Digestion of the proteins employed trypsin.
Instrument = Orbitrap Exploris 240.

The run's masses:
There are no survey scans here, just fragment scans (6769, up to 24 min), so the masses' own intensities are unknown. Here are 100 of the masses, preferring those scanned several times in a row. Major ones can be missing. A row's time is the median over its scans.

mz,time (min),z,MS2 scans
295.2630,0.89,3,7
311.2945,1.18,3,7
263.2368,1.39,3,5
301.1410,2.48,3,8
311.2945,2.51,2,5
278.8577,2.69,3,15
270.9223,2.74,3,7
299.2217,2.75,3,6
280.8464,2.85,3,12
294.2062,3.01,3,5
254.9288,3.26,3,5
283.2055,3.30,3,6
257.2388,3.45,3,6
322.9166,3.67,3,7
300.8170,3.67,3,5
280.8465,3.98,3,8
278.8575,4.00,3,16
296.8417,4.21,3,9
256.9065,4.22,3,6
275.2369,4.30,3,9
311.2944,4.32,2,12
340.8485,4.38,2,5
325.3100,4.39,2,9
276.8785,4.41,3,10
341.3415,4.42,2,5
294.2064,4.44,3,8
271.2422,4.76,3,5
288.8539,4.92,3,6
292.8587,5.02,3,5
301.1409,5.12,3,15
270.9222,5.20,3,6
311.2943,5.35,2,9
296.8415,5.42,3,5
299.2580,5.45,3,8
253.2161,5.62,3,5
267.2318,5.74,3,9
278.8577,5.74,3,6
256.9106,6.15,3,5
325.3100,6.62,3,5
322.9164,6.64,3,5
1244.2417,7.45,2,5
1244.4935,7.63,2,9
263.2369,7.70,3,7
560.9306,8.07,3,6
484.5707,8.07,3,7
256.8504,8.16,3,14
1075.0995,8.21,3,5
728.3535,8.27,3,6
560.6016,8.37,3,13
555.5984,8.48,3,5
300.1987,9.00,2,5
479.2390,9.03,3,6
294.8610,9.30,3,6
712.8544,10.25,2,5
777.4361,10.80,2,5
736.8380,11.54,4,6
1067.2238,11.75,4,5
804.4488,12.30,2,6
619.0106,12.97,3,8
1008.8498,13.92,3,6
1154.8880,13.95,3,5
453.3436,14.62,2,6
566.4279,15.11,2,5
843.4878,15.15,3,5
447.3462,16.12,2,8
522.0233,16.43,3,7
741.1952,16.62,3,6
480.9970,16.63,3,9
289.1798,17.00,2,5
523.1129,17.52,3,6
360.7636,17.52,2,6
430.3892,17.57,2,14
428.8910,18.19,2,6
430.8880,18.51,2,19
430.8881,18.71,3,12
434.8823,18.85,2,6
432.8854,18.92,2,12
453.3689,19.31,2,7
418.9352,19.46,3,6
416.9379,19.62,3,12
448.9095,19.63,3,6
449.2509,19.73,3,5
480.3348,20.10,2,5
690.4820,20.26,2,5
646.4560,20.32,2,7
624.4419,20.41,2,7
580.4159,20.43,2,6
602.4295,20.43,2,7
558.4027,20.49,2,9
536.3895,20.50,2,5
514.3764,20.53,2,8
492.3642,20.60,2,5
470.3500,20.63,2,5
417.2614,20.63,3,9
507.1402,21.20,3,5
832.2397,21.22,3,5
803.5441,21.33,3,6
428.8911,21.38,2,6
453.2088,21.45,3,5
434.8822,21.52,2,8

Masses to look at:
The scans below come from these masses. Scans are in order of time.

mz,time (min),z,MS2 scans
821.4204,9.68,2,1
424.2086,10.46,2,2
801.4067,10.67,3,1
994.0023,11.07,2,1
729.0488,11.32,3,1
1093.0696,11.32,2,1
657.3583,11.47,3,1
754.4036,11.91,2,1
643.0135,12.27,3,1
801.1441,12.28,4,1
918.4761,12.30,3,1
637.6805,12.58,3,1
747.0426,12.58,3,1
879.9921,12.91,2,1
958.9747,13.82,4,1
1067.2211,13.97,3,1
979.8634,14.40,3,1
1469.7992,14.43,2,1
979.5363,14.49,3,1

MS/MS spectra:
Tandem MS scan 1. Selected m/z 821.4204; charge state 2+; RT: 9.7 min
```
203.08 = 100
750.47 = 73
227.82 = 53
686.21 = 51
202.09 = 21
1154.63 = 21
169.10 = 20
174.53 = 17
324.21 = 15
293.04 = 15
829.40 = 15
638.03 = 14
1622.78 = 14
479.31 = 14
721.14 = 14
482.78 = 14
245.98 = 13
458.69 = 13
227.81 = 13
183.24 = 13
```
Matches: no confident match

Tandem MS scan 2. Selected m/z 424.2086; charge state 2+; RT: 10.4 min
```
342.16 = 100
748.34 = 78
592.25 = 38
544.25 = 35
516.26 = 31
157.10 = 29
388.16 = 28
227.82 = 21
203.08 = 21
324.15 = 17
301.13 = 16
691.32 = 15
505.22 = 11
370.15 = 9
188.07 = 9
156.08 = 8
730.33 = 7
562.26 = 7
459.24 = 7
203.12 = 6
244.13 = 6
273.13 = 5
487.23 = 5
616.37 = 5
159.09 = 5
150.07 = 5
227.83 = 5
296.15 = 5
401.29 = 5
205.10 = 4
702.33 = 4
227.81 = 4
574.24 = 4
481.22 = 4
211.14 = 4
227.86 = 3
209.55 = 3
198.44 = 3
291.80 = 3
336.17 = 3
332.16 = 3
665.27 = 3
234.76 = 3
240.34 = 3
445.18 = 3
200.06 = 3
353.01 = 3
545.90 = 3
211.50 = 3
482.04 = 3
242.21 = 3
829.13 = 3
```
Matches: {"VGVSYHW": "99%"}
Assignments:
157.10  b2
159.09  imm(W)
205.10  y1
244.13  int. GVS
273.13  int. YH-CO
301.13  int. YH
324.15  y2-H2O
342.16  y2
370.15  int. SYH-H2O
388.16  int. SYH
487.23  int. VSYH
505.22  y3
574.24  y4-H2O
592.25  y4
691.32  y5
730.33  y6-H2O
748.34  y6

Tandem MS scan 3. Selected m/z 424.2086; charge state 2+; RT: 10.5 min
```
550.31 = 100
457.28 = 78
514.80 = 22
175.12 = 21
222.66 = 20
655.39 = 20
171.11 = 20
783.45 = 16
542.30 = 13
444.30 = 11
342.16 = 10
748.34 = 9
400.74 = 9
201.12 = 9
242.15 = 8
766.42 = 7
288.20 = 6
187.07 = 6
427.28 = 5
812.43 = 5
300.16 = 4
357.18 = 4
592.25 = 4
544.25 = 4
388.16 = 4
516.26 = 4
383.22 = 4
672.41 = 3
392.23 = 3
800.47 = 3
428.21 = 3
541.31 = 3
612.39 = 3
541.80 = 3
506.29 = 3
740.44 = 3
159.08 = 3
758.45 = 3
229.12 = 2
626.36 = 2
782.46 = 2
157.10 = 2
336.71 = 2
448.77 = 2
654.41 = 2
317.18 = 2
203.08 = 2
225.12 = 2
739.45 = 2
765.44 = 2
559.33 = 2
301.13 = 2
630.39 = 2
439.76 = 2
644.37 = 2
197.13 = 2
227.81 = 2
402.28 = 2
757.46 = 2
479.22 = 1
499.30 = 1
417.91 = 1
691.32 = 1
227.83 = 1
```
Same precursor as scan 2 and at about the same time. The peaks in common include scan 2's b2, y2, y4, y5 and y6.
Matches: {"VGVSYHW": "90%"}
Assignments:
157.10  b2
342.16  y2
592.25  y4
691.32  y5
748.34  y6
Probably mixed in: GIADIQLDRLR, 3+, precursor 423.91. Ions: b2 171.11, y1 175.12, b3 242.15, y2 288.20, b4 357.18, y3 444.30, y4 559.33, y5 672.41, y6 800.47

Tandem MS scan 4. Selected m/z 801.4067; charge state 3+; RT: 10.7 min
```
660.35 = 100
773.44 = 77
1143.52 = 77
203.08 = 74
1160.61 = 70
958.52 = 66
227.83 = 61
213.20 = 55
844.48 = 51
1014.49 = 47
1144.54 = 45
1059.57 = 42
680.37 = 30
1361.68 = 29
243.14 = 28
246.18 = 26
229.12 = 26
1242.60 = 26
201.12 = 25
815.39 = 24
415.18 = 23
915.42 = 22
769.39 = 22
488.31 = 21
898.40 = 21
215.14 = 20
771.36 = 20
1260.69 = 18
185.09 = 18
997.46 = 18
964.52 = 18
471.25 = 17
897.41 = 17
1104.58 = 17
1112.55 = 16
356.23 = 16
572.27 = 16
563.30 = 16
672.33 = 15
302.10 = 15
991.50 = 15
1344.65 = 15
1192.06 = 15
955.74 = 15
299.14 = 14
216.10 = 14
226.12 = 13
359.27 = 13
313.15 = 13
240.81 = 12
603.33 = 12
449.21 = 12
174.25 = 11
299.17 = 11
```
Matches: {"NKLDNAN(deam)GSVEVTTNALGDEIVK": "90%", "NKLDN(deam)ANGSVEVTTNALGDEIVK": "10%"}
The peaks do not settle the modification site.
Assignments under the best match:
201.12  int. VT
216.10  int. TN
226.12  b2-NH3
229.12  int. LD
243.14  b2
246.18  y2
299.17  int. NAL
302.10  int. GDE
356.23  b3
359.27  y3
415.18  int. LGDE
449.21  b9-H2O++
471.25  b4
488.31  y4
572.27  b11++
603.33  y5
660.35  y6
672.33  b13++
771.36  b7
773.44  y7
815.39  b16++
844.48  y8
897.41  b9-H2O
898.40  b9-NH3
915.42  b9
958.52  y9
997.46  b10-NH3
1014.49  b10
1059.57  y10
1143.52  b11
1160.61  y11
1242.60  b12

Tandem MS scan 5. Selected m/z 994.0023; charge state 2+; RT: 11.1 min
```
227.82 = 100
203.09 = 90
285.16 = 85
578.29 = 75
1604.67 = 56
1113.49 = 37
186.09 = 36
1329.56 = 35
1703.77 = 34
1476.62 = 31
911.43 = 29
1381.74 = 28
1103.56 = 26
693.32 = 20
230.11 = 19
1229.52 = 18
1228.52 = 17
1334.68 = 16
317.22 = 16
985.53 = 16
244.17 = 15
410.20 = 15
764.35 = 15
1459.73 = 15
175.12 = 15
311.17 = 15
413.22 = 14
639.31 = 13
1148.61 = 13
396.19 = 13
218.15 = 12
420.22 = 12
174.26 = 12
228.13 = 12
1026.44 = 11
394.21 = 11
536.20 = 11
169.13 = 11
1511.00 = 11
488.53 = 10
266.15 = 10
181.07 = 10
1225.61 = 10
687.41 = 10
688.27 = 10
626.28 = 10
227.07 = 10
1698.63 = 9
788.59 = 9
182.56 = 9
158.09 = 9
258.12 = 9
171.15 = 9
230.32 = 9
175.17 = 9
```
Matches: {"TQQGIENLTDAEAEAVVAK": "90%"}
Assignments:
218.15  y2
230.11  b2
317.22  y3
639.31  b6-H2O
687.41  y7
1103.56  y11
1459.73  y14

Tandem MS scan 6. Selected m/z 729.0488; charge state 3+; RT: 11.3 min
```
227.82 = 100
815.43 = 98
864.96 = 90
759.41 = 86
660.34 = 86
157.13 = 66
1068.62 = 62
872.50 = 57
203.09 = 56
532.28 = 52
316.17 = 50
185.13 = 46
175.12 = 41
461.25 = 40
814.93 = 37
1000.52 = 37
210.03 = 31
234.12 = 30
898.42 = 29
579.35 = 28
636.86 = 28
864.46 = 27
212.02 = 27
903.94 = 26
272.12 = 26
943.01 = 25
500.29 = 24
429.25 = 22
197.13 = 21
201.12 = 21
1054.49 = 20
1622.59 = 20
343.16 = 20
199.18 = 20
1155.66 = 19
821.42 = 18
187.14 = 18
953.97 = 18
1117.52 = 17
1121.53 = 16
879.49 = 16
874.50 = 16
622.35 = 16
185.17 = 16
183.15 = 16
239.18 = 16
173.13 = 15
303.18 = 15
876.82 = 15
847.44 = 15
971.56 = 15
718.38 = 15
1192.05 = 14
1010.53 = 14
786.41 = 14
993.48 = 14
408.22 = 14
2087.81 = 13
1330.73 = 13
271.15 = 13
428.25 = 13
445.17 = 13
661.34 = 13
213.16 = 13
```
Matches: {"AIMLAADETNSPVIVQASAGAR": "99%"}
Assignments:
157.13  a2
175.12  y1
185.13  b2
303.18  y3
316.17  b3
429.25  b4
461.25  y5
500.29  b5
532.28  y6
660.34  y7
759.41  y8
872.50  y9
971.56  y10
1068.62  y11
1117.52  b11
1155.66  y12

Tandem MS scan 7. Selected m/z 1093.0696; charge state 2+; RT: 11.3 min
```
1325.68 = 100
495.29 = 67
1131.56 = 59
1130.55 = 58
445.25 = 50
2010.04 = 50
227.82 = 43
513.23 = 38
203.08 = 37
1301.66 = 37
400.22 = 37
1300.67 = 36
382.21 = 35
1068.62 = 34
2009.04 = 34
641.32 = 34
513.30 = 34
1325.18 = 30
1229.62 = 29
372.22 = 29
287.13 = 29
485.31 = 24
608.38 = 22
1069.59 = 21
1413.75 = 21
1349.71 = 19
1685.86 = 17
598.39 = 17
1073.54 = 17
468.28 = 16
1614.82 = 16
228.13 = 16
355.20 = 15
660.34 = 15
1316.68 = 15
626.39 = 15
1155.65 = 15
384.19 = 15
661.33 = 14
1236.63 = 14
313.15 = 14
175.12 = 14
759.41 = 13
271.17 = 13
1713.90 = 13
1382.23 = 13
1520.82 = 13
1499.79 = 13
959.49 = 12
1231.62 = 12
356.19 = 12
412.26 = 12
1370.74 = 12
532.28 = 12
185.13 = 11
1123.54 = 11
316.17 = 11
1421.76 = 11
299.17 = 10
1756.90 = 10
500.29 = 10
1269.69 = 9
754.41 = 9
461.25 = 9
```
Same neutral mass as scan 6, in a different charge state and at about the same time. Shared peaks include scan 6's b5, y1, y5, y6, y7, y8, y11 and y12.
Matches: {"AIMLAADETNSPVIVQASAGAR": "90%"}
Assignments:
175.12  y1
185.13  b2
316.17  b3
461.25  y5
500.29  b5
532.28  y6
660.34  y7
759.41  y8
1068.62  y11
1155.65  y12
1269.69  y13
1370.74  y14
1499.79  y15
1614.82  y16
1685.86  y17
1756.90  y18

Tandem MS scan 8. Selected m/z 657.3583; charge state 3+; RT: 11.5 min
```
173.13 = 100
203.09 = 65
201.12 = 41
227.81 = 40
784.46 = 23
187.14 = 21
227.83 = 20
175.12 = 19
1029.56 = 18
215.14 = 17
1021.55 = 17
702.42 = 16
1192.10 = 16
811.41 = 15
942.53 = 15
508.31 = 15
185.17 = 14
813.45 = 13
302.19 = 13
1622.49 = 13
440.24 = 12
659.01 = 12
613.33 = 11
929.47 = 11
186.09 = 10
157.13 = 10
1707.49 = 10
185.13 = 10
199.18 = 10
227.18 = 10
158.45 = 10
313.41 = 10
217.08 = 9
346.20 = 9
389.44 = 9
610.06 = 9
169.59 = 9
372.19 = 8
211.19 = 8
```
Matches: {"SILKADGQQSSAYLTFLK": "90%"}
Assignments:
173.13  a2
201.12  b2
372.19  int. KADG
508.31  y4
784.46  y6
813.45  b8
942.53  y8
1029.56  y9

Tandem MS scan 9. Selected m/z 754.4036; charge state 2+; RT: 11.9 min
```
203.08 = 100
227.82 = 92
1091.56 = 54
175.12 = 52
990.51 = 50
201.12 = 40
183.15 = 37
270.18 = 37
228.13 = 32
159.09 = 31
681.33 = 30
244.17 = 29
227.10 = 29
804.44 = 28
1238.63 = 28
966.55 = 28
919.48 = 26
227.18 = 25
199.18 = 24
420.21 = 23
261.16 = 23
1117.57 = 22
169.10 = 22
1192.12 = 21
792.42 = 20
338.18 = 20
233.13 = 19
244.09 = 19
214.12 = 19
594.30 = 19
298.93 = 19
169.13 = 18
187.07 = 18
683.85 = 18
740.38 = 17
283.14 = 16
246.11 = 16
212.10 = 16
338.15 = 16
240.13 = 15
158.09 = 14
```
Matches: {"GVLFTADSLAIESGK": "90%"}
Assignments:
270.18  b3
420.21  y4
804.44  y8
919.48  y9
990.51  y10
1091.56  y11
1238.63  y12

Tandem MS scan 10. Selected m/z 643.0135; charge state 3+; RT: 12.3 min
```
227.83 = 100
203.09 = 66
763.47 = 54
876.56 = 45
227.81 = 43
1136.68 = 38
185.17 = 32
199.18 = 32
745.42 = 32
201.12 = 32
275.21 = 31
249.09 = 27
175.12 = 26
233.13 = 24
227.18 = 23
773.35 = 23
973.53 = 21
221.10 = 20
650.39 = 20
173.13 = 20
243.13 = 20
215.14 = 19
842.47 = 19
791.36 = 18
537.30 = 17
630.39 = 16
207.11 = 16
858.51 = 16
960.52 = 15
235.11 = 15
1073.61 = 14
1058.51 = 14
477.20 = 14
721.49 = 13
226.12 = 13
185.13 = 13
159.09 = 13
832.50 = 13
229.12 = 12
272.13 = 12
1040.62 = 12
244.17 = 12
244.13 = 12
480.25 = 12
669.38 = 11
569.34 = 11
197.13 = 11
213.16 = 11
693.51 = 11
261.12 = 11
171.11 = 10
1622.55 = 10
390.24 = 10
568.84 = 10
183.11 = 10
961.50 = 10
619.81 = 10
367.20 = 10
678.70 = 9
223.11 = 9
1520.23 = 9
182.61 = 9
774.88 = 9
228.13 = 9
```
Matches: {"M(ox)TVELSNPYILLFDKK": "99%"}
Assignments:
221.10  a2
249.09  b2
275.21  y2
390.24  y3
477.20  b4
537.30  y4
568.84  y9++
569.34  y9++ isotope
650.39  y5
669.38  y11++
763.47  y6
773.35  b7-H2O
791.36  b7
876.56  y7
1136.68  y9

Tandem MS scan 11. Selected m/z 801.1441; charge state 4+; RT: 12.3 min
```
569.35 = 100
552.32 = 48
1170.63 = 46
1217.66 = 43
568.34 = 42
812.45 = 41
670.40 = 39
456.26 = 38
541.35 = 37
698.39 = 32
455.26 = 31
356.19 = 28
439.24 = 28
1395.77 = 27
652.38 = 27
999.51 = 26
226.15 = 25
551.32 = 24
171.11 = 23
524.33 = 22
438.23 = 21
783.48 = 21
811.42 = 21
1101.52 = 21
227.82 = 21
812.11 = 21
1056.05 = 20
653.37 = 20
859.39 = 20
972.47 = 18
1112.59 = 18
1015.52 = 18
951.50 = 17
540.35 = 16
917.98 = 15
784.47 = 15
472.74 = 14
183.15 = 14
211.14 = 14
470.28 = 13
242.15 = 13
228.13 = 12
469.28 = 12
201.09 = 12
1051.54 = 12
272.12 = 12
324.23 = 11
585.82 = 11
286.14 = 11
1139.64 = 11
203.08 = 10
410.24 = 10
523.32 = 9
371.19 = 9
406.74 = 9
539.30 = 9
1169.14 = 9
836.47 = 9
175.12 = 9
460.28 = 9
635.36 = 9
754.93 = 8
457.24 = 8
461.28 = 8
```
Matches: no confident match

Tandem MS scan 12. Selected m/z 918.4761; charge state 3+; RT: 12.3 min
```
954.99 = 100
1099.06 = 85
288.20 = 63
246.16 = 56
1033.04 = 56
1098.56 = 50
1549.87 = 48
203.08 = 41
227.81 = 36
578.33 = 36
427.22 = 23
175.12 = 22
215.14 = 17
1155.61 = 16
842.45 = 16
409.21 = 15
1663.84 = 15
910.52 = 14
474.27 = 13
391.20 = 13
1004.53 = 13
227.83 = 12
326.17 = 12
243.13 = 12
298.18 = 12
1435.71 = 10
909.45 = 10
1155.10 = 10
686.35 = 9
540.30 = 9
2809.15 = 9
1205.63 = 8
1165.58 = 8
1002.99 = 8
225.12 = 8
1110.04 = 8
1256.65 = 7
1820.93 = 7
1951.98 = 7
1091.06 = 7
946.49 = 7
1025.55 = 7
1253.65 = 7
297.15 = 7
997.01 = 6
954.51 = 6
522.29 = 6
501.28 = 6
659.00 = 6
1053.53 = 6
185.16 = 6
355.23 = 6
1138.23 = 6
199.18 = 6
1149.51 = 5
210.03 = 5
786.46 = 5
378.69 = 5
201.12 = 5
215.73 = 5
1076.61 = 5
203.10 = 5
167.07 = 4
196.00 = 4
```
Matches: {"ELTTIMGVPAQVSINEIDRPDLDAR": "99%"}
Assignments:
175.12  y1
201.12  int. SI
203.10  int. TT
215.14  a2
225.12  b2-H2O
243.13  b2
246.16  y2
297.15  int. PAQ
326.17  b3-H2O
427.22  b4-H2O
474.27  y4
540.30  b5-H2O
686.35  y6
842.45  y7
954.99  y17++
1004.53  y18++
1033.04  y19++
1053.53  y9-NH3
1098.56  y20++
1099.06  y20++ isotope
1155.10  y21++
1155.61  y21++ isotope
1205.63  y22++

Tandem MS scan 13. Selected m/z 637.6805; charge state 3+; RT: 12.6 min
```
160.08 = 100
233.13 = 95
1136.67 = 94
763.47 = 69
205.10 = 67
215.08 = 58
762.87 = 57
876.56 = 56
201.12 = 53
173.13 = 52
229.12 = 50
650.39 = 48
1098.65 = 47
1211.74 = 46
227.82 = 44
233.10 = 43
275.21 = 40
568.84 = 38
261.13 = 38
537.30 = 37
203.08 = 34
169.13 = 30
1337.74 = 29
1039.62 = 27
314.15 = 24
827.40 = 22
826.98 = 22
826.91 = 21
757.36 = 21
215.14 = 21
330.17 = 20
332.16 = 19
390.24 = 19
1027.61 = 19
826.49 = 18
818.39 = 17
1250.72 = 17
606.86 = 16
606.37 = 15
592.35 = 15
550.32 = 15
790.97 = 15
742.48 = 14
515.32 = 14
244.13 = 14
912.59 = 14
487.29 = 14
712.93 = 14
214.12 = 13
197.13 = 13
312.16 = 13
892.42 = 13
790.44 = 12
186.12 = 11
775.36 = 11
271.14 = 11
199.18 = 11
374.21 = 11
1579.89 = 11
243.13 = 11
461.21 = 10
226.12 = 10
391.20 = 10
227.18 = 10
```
Compared with scan 10, this peptide measures about 16.00 Da lighter. The peaks in common include that scan's y2, y3, y4, y5, y6, y7, y9 and y9++. Shifted by that mass: that scan's b2 to 233.10, b4 to 461.21, b7 to 775.36.
Matches: {"MTVELSNPYILLFDKK": "99%"}
Assignments:
173.13  int. TV-CO
199.18  int. IL-CO
201.12  int. TV
205.10  a2
215.08  b2-H2O
215.14  int. EL-CO
227.18  int. IL
229.12  int. VE
233.10  b2
243.13  int. EL
244.13  int. DK
275.21  y2
312.16  int. TVE-H2O
314.15  b3-H2O
330.17  int. TVE
332.16  b3
374.21  int. PYI
390.24  y3
391.20  int. FDK
461.21  b4
487.29  int. PYIL
537.30  y4
568.84  y9++
650.39  y5
757.36  b7-H2O
763.47  y6
775.36  b7
790.44  y13++
876.56  y7
1039.62  y8
1136.67  y9
1250.72  y10
1337.74  y11
Probably mixed in: M(ox)IAGVNVLADAVKVTLGPK, 3+, precursor 638.04. Ions: b2 261.13, y5 515.32, y7 742.48, y9 912.59, y10 1027.61, y11 1098.65, y12 1211.74

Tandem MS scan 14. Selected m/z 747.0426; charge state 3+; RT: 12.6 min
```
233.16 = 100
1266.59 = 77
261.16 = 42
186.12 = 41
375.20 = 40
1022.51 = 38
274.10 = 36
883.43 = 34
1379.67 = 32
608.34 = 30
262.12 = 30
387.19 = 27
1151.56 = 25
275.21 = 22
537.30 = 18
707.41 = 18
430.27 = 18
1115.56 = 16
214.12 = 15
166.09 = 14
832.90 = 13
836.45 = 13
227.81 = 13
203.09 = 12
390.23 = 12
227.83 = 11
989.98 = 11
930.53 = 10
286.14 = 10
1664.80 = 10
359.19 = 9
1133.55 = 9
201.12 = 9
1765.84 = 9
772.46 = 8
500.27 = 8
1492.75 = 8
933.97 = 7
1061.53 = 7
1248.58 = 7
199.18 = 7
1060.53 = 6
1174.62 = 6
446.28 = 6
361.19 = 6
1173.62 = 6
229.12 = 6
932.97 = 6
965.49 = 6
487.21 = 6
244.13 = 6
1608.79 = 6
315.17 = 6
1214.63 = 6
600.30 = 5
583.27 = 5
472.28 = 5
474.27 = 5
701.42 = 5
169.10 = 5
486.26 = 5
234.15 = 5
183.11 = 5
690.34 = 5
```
Matches: {"IFNVTGDLIDEGEEVAFDKK": "99%"}
Assignments:
183.11  int. VT-H2O
186.12  int. NV-CO
201.12  int. VT
214.12  int. NV
229.12  int. DL
233.16  a2
244.13  int. DK
261.16  b2
262.12  int. FN
274.10  int. TGD
275.21  y2
286.14  int. GDL
315.17  int. NVT
361.19  int. FNV
375.20  b3
387.19  int. TGDL
390.23  y3
446.28  a4
474.27  b4
537.30  y4
608.34  y5
690.34  y12++
707.41  y6
832.90  y15++
836.45  y7
883.43  y16++
932.97  y17++
965.49  y8
989.98  y18++
1022.51  y9
1133.55  y10-H2O
1151.56  y10
1248.58  y11-H2O
1266.59  y11
1379.67  y12
1492.75  y13
1664.80  y15
1765.84  y16

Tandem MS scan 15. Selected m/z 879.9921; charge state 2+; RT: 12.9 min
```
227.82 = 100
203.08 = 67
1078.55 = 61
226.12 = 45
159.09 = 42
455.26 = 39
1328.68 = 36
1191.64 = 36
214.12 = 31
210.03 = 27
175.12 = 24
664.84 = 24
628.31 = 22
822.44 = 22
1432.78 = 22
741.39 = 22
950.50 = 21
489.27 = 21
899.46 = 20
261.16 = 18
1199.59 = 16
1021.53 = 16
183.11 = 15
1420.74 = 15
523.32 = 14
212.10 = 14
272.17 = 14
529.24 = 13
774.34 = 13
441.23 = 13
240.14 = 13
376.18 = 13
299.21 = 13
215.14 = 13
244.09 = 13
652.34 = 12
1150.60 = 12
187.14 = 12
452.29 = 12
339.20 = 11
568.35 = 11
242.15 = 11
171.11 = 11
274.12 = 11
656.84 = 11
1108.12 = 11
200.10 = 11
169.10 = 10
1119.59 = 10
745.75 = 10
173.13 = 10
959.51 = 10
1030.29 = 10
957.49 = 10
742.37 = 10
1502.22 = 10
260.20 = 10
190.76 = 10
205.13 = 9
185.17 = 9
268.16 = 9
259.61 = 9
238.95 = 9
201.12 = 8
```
Matches: {"AAAIGALLGAGAGLYLDNK": "99%"}
Assignments:
200.10  int. AGA
214.12  b3
242.15  int. AIG
261.16  y2
376.18  y3
455.26  b6
489.27  y4
568.35  b7
652.34  y5
822.44  y7
950.50  y9
1021.53  y10
1078.55  y11
1191.64  y12
1432.78  y15

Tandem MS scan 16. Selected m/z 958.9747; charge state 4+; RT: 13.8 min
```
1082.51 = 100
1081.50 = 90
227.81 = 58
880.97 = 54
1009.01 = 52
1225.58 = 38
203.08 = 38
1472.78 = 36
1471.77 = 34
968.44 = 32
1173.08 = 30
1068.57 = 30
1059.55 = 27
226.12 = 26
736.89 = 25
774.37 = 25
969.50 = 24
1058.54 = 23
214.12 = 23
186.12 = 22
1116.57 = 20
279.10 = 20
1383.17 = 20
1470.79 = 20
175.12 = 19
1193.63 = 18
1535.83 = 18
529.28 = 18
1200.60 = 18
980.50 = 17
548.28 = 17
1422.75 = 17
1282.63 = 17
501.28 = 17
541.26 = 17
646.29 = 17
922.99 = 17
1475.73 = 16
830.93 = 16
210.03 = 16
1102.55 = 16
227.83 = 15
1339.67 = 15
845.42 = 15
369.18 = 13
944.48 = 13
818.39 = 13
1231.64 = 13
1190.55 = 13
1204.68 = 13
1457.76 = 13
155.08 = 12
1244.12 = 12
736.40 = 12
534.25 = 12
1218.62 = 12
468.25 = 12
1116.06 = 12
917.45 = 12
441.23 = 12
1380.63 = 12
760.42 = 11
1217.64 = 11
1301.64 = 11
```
Matches: {"VGAGPFPTELVYDAANDVGDAIGKHLGTVGSEFGASTGR": "90%"}
Assignments:
175.12  y1
226.12  int. AGP
441.23  int. PTEL
501.28  a6
529.28  b6
548.28  y6
830.93  y17++
922.99  y19++
968.44  y10
969.50  b10
980.50  y20++
1009.01  y21++
1058.54  y22++
1068.57  b11
1116.06  y23++
1116.57  y23++ isotope
1173.08  y24++
1225.58  y13
1231.64  b12
1244.12  y26++
1301.64  y27++
1383.17  y28++
1475.73  y15

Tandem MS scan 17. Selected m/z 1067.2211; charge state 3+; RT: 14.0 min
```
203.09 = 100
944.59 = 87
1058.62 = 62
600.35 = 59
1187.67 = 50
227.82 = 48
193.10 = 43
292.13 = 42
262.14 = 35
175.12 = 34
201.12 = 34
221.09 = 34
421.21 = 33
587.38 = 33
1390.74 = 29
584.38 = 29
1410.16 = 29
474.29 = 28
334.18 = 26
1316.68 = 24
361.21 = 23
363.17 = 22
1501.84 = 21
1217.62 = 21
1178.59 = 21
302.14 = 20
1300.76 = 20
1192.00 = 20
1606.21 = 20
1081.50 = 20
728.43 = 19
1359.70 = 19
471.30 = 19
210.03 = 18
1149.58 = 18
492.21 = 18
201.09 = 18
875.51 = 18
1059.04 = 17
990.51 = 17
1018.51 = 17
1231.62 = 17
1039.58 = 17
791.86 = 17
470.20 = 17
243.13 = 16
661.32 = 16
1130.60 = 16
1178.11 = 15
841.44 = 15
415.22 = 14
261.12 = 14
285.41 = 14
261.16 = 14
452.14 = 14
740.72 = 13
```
Matches: {"GYISPYFANKQDTLTAELENPFILLVDK": "90%"}
Assignments:
193.10  a2
221.09  b2
262.14  y2
302.14  int. TAE
334.18  b3
361.21  y3
415.22  int. LTAE
421.21  b4
471.30  int. PFIL
474.29  y4
584.38  int. PFILL
587.38  y5
944.59  y8
1058.62  y9
1187.67  y10

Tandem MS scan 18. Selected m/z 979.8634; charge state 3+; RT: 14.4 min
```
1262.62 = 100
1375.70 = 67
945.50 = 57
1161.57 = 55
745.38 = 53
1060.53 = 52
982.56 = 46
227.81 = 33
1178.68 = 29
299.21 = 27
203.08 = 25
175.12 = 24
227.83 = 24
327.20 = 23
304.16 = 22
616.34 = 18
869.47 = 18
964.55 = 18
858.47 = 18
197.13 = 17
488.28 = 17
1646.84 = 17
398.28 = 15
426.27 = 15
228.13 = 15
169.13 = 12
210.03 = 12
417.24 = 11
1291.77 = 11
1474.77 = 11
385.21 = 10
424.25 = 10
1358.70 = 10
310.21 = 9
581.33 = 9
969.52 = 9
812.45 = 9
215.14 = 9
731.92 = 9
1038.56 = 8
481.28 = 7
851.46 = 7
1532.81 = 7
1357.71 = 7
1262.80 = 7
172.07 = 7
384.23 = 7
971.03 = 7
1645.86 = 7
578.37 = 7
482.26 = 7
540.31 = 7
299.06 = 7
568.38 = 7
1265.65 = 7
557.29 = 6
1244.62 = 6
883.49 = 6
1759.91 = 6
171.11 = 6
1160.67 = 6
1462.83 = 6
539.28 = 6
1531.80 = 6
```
Matches: {"GLGVVGLDTGLPVIN(deam)GVLTTDSIEQAIER": "70%", "GLGVVGLDTGLPVINGVLTTDSIEQAIER as its M+1 isotope": "15%"}
The 1 Da shift has two readings: isotope or deamidation.
Assignments under the best match:
169.13  int. PV-CO
171.11  b2
175.12  y1
197.13  int. PV
215.14  int. LT
228.13  b3
299.21  a4
304.16  y2
310.21  int. LPV
327.20  b4
385.21  int. VGLD
398.28  a5
417.24  y3
426.27  b5
482.26  int. PVIN(deam)G
488.28  y4
578.37  b7-H2O
581.33  int. PVIN(deam)GV
616.34  y5
745.38  y6
812.45  b9
851.46  b10-H2O
858.47  y7
869.47  b10
945.50  y8
964.55  b11-H2O
969.52  y18-H2O++
982.56  b11
1060.53  y9
1160.67  b13-H2O
1161.57  y10
1178.68  b13
1244.62  y11-H2O
1262.62  y11
1291.77  b14
1357.71  y12-H2O
1375.70  y12
1474.77  y13
1531.80  y14
1532.81  y14 isotope
1646.84  y15
1759.91  y16

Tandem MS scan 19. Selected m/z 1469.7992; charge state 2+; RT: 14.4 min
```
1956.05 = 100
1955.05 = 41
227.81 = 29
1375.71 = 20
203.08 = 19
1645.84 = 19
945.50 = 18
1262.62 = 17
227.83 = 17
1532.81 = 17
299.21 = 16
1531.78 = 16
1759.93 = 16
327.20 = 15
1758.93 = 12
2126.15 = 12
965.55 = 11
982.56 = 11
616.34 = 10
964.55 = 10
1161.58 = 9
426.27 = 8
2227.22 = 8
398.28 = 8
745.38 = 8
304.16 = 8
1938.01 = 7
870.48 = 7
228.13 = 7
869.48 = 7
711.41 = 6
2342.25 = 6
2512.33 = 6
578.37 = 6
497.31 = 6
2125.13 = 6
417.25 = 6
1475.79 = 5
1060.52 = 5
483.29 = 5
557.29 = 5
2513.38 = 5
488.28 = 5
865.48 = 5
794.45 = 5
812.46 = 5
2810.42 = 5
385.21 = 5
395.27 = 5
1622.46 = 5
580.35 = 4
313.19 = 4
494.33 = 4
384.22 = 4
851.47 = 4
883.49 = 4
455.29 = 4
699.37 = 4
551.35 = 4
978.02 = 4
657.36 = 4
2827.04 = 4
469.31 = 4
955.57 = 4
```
Matches: {"GLGVVGLDTGLPVINGVLTTDSIEQAIER as its M+2 isotope": "98%"}
Assignments:
228.13  b3
299.21  a4
304.16  y2
313.19  int. QAI
327.20  b4
384.22  int. VING
385.21  int. VGLD
398.28  a5
417.25  y3
426.27  b5
455.29  a6
483.29  b6
488.28  y4
578.37  b7-H2O
580.35  int. PVINGV
616.34  y5
711.41  b8
745.38  y6
794.45  b9-H2O
812.46  b9
851.47  b10-H2O
869.48  b10
870.48  b10 isotope
945.50  y8
964.55  b11-H2O
965.55  b11-H2O isotope
978.02  y18++
982.56  b11
1060.52  y9
1161.58  y10
1262.62  y11
1375.71  y12
1531.78  y14
1645.84  y15
1758.93  y16
1759.93  y16 isotope
1938.01  y18-NH3
1955.05  y18
1956.05  y18 isotope
2125.13  y20
2126.15  y20 isotope

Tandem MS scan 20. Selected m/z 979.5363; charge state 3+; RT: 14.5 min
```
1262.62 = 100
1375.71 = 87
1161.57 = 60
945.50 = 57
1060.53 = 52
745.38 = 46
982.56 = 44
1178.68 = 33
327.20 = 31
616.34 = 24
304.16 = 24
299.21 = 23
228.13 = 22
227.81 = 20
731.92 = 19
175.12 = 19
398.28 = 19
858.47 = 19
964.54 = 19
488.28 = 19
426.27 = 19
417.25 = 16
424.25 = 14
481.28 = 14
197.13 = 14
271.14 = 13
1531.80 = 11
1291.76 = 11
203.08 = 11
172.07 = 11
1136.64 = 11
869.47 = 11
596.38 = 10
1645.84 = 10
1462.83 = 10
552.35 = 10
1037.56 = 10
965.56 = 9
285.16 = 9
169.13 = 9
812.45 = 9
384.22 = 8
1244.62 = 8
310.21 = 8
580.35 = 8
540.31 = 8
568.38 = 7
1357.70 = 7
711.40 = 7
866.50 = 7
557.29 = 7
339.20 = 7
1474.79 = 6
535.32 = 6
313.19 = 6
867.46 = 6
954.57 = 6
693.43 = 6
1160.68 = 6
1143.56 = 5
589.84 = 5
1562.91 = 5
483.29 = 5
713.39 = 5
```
Matches: {"GLGVVGLDTGLPVINGVLTTDSIEQAIER": "99%"}
Assignments:
169.13  int. PV-CO
172.07  int. NG
175.12  y1
197.13  int. PV
228.13  b3
271.14  int. NGV
285.16  int. ING
299.21  a4
304.16  y2
310.21  int. LPV
313.19  int. QAI
327.20  b4
384.22  int. VING
398.28  a5
417.25  y3
424.25  int. PVIN
426.27  b5
481.28  int. PVING
483.29  b6
488.28  y4
568.38  a7
580.35  int. PVINGV
596.38  b7
616.34  y5
711.40  b8
745.38  y6
812.45  b9
858.47  y7
869.47  b10
945.50  y8
954.57  a11
964.54  b11-H2O
982.56  b11
1060.53  y9
1143.56  y10-H2O
1160.68  b13-H2O
1161.57  y10
1178.68  b13
1244.62  y11-H2O
1262.62  y11
1291.76  b14
1357.70  y12-H2O
1375.71  y12
1462.83  b16
1474.79  y13
1531.80  y14
1645.84  y15

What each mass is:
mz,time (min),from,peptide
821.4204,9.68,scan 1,unlabelled
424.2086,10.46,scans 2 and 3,VGVSYHW
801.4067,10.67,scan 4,NKLDNAN(deam)GSVEVTTNALGDEIVK (site uncertain)
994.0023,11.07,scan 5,TQQGIENLTDAEAEAVVAK
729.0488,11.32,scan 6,AIMLAADETNSPVIVQASAGAR
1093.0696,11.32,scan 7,AIMLAADETNSPVIVQASAGAR
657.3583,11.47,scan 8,SILKADGQQSSAYLTFLK
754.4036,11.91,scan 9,GVLFTADSLAIESGK
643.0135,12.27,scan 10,M(ox)TVELSNPYILLFDKK
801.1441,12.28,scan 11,unlabelled
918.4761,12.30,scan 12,ELTTIMGVPAQVSINEIDRPDLDAR
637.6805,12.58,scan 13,MTVELSNPYILLFDKK
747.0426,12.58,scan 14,IFNVTGDLIDEGEEVAFDKK
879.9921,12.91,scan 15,AAAIGALLGAGAGLYLDNK
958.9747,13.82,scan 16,VGAGPFPTELVYDAANDVGDAIGKHLGTVGSEFGASTGR
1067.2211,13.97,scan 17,GYISPYFANKQDTLTAELENPFILLVDK
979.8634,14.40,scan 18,GLGVVGLDTGLPVIN(deam)GVLTTDSIEQAIER (uncertain)
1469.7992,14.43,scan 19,GLGVVGLDTGLPVINGVLTTDSIEQAIER as its M+2 isotope
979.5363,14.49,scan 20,GLGVVGLDTGLPVINGVLTTDSIEQAIER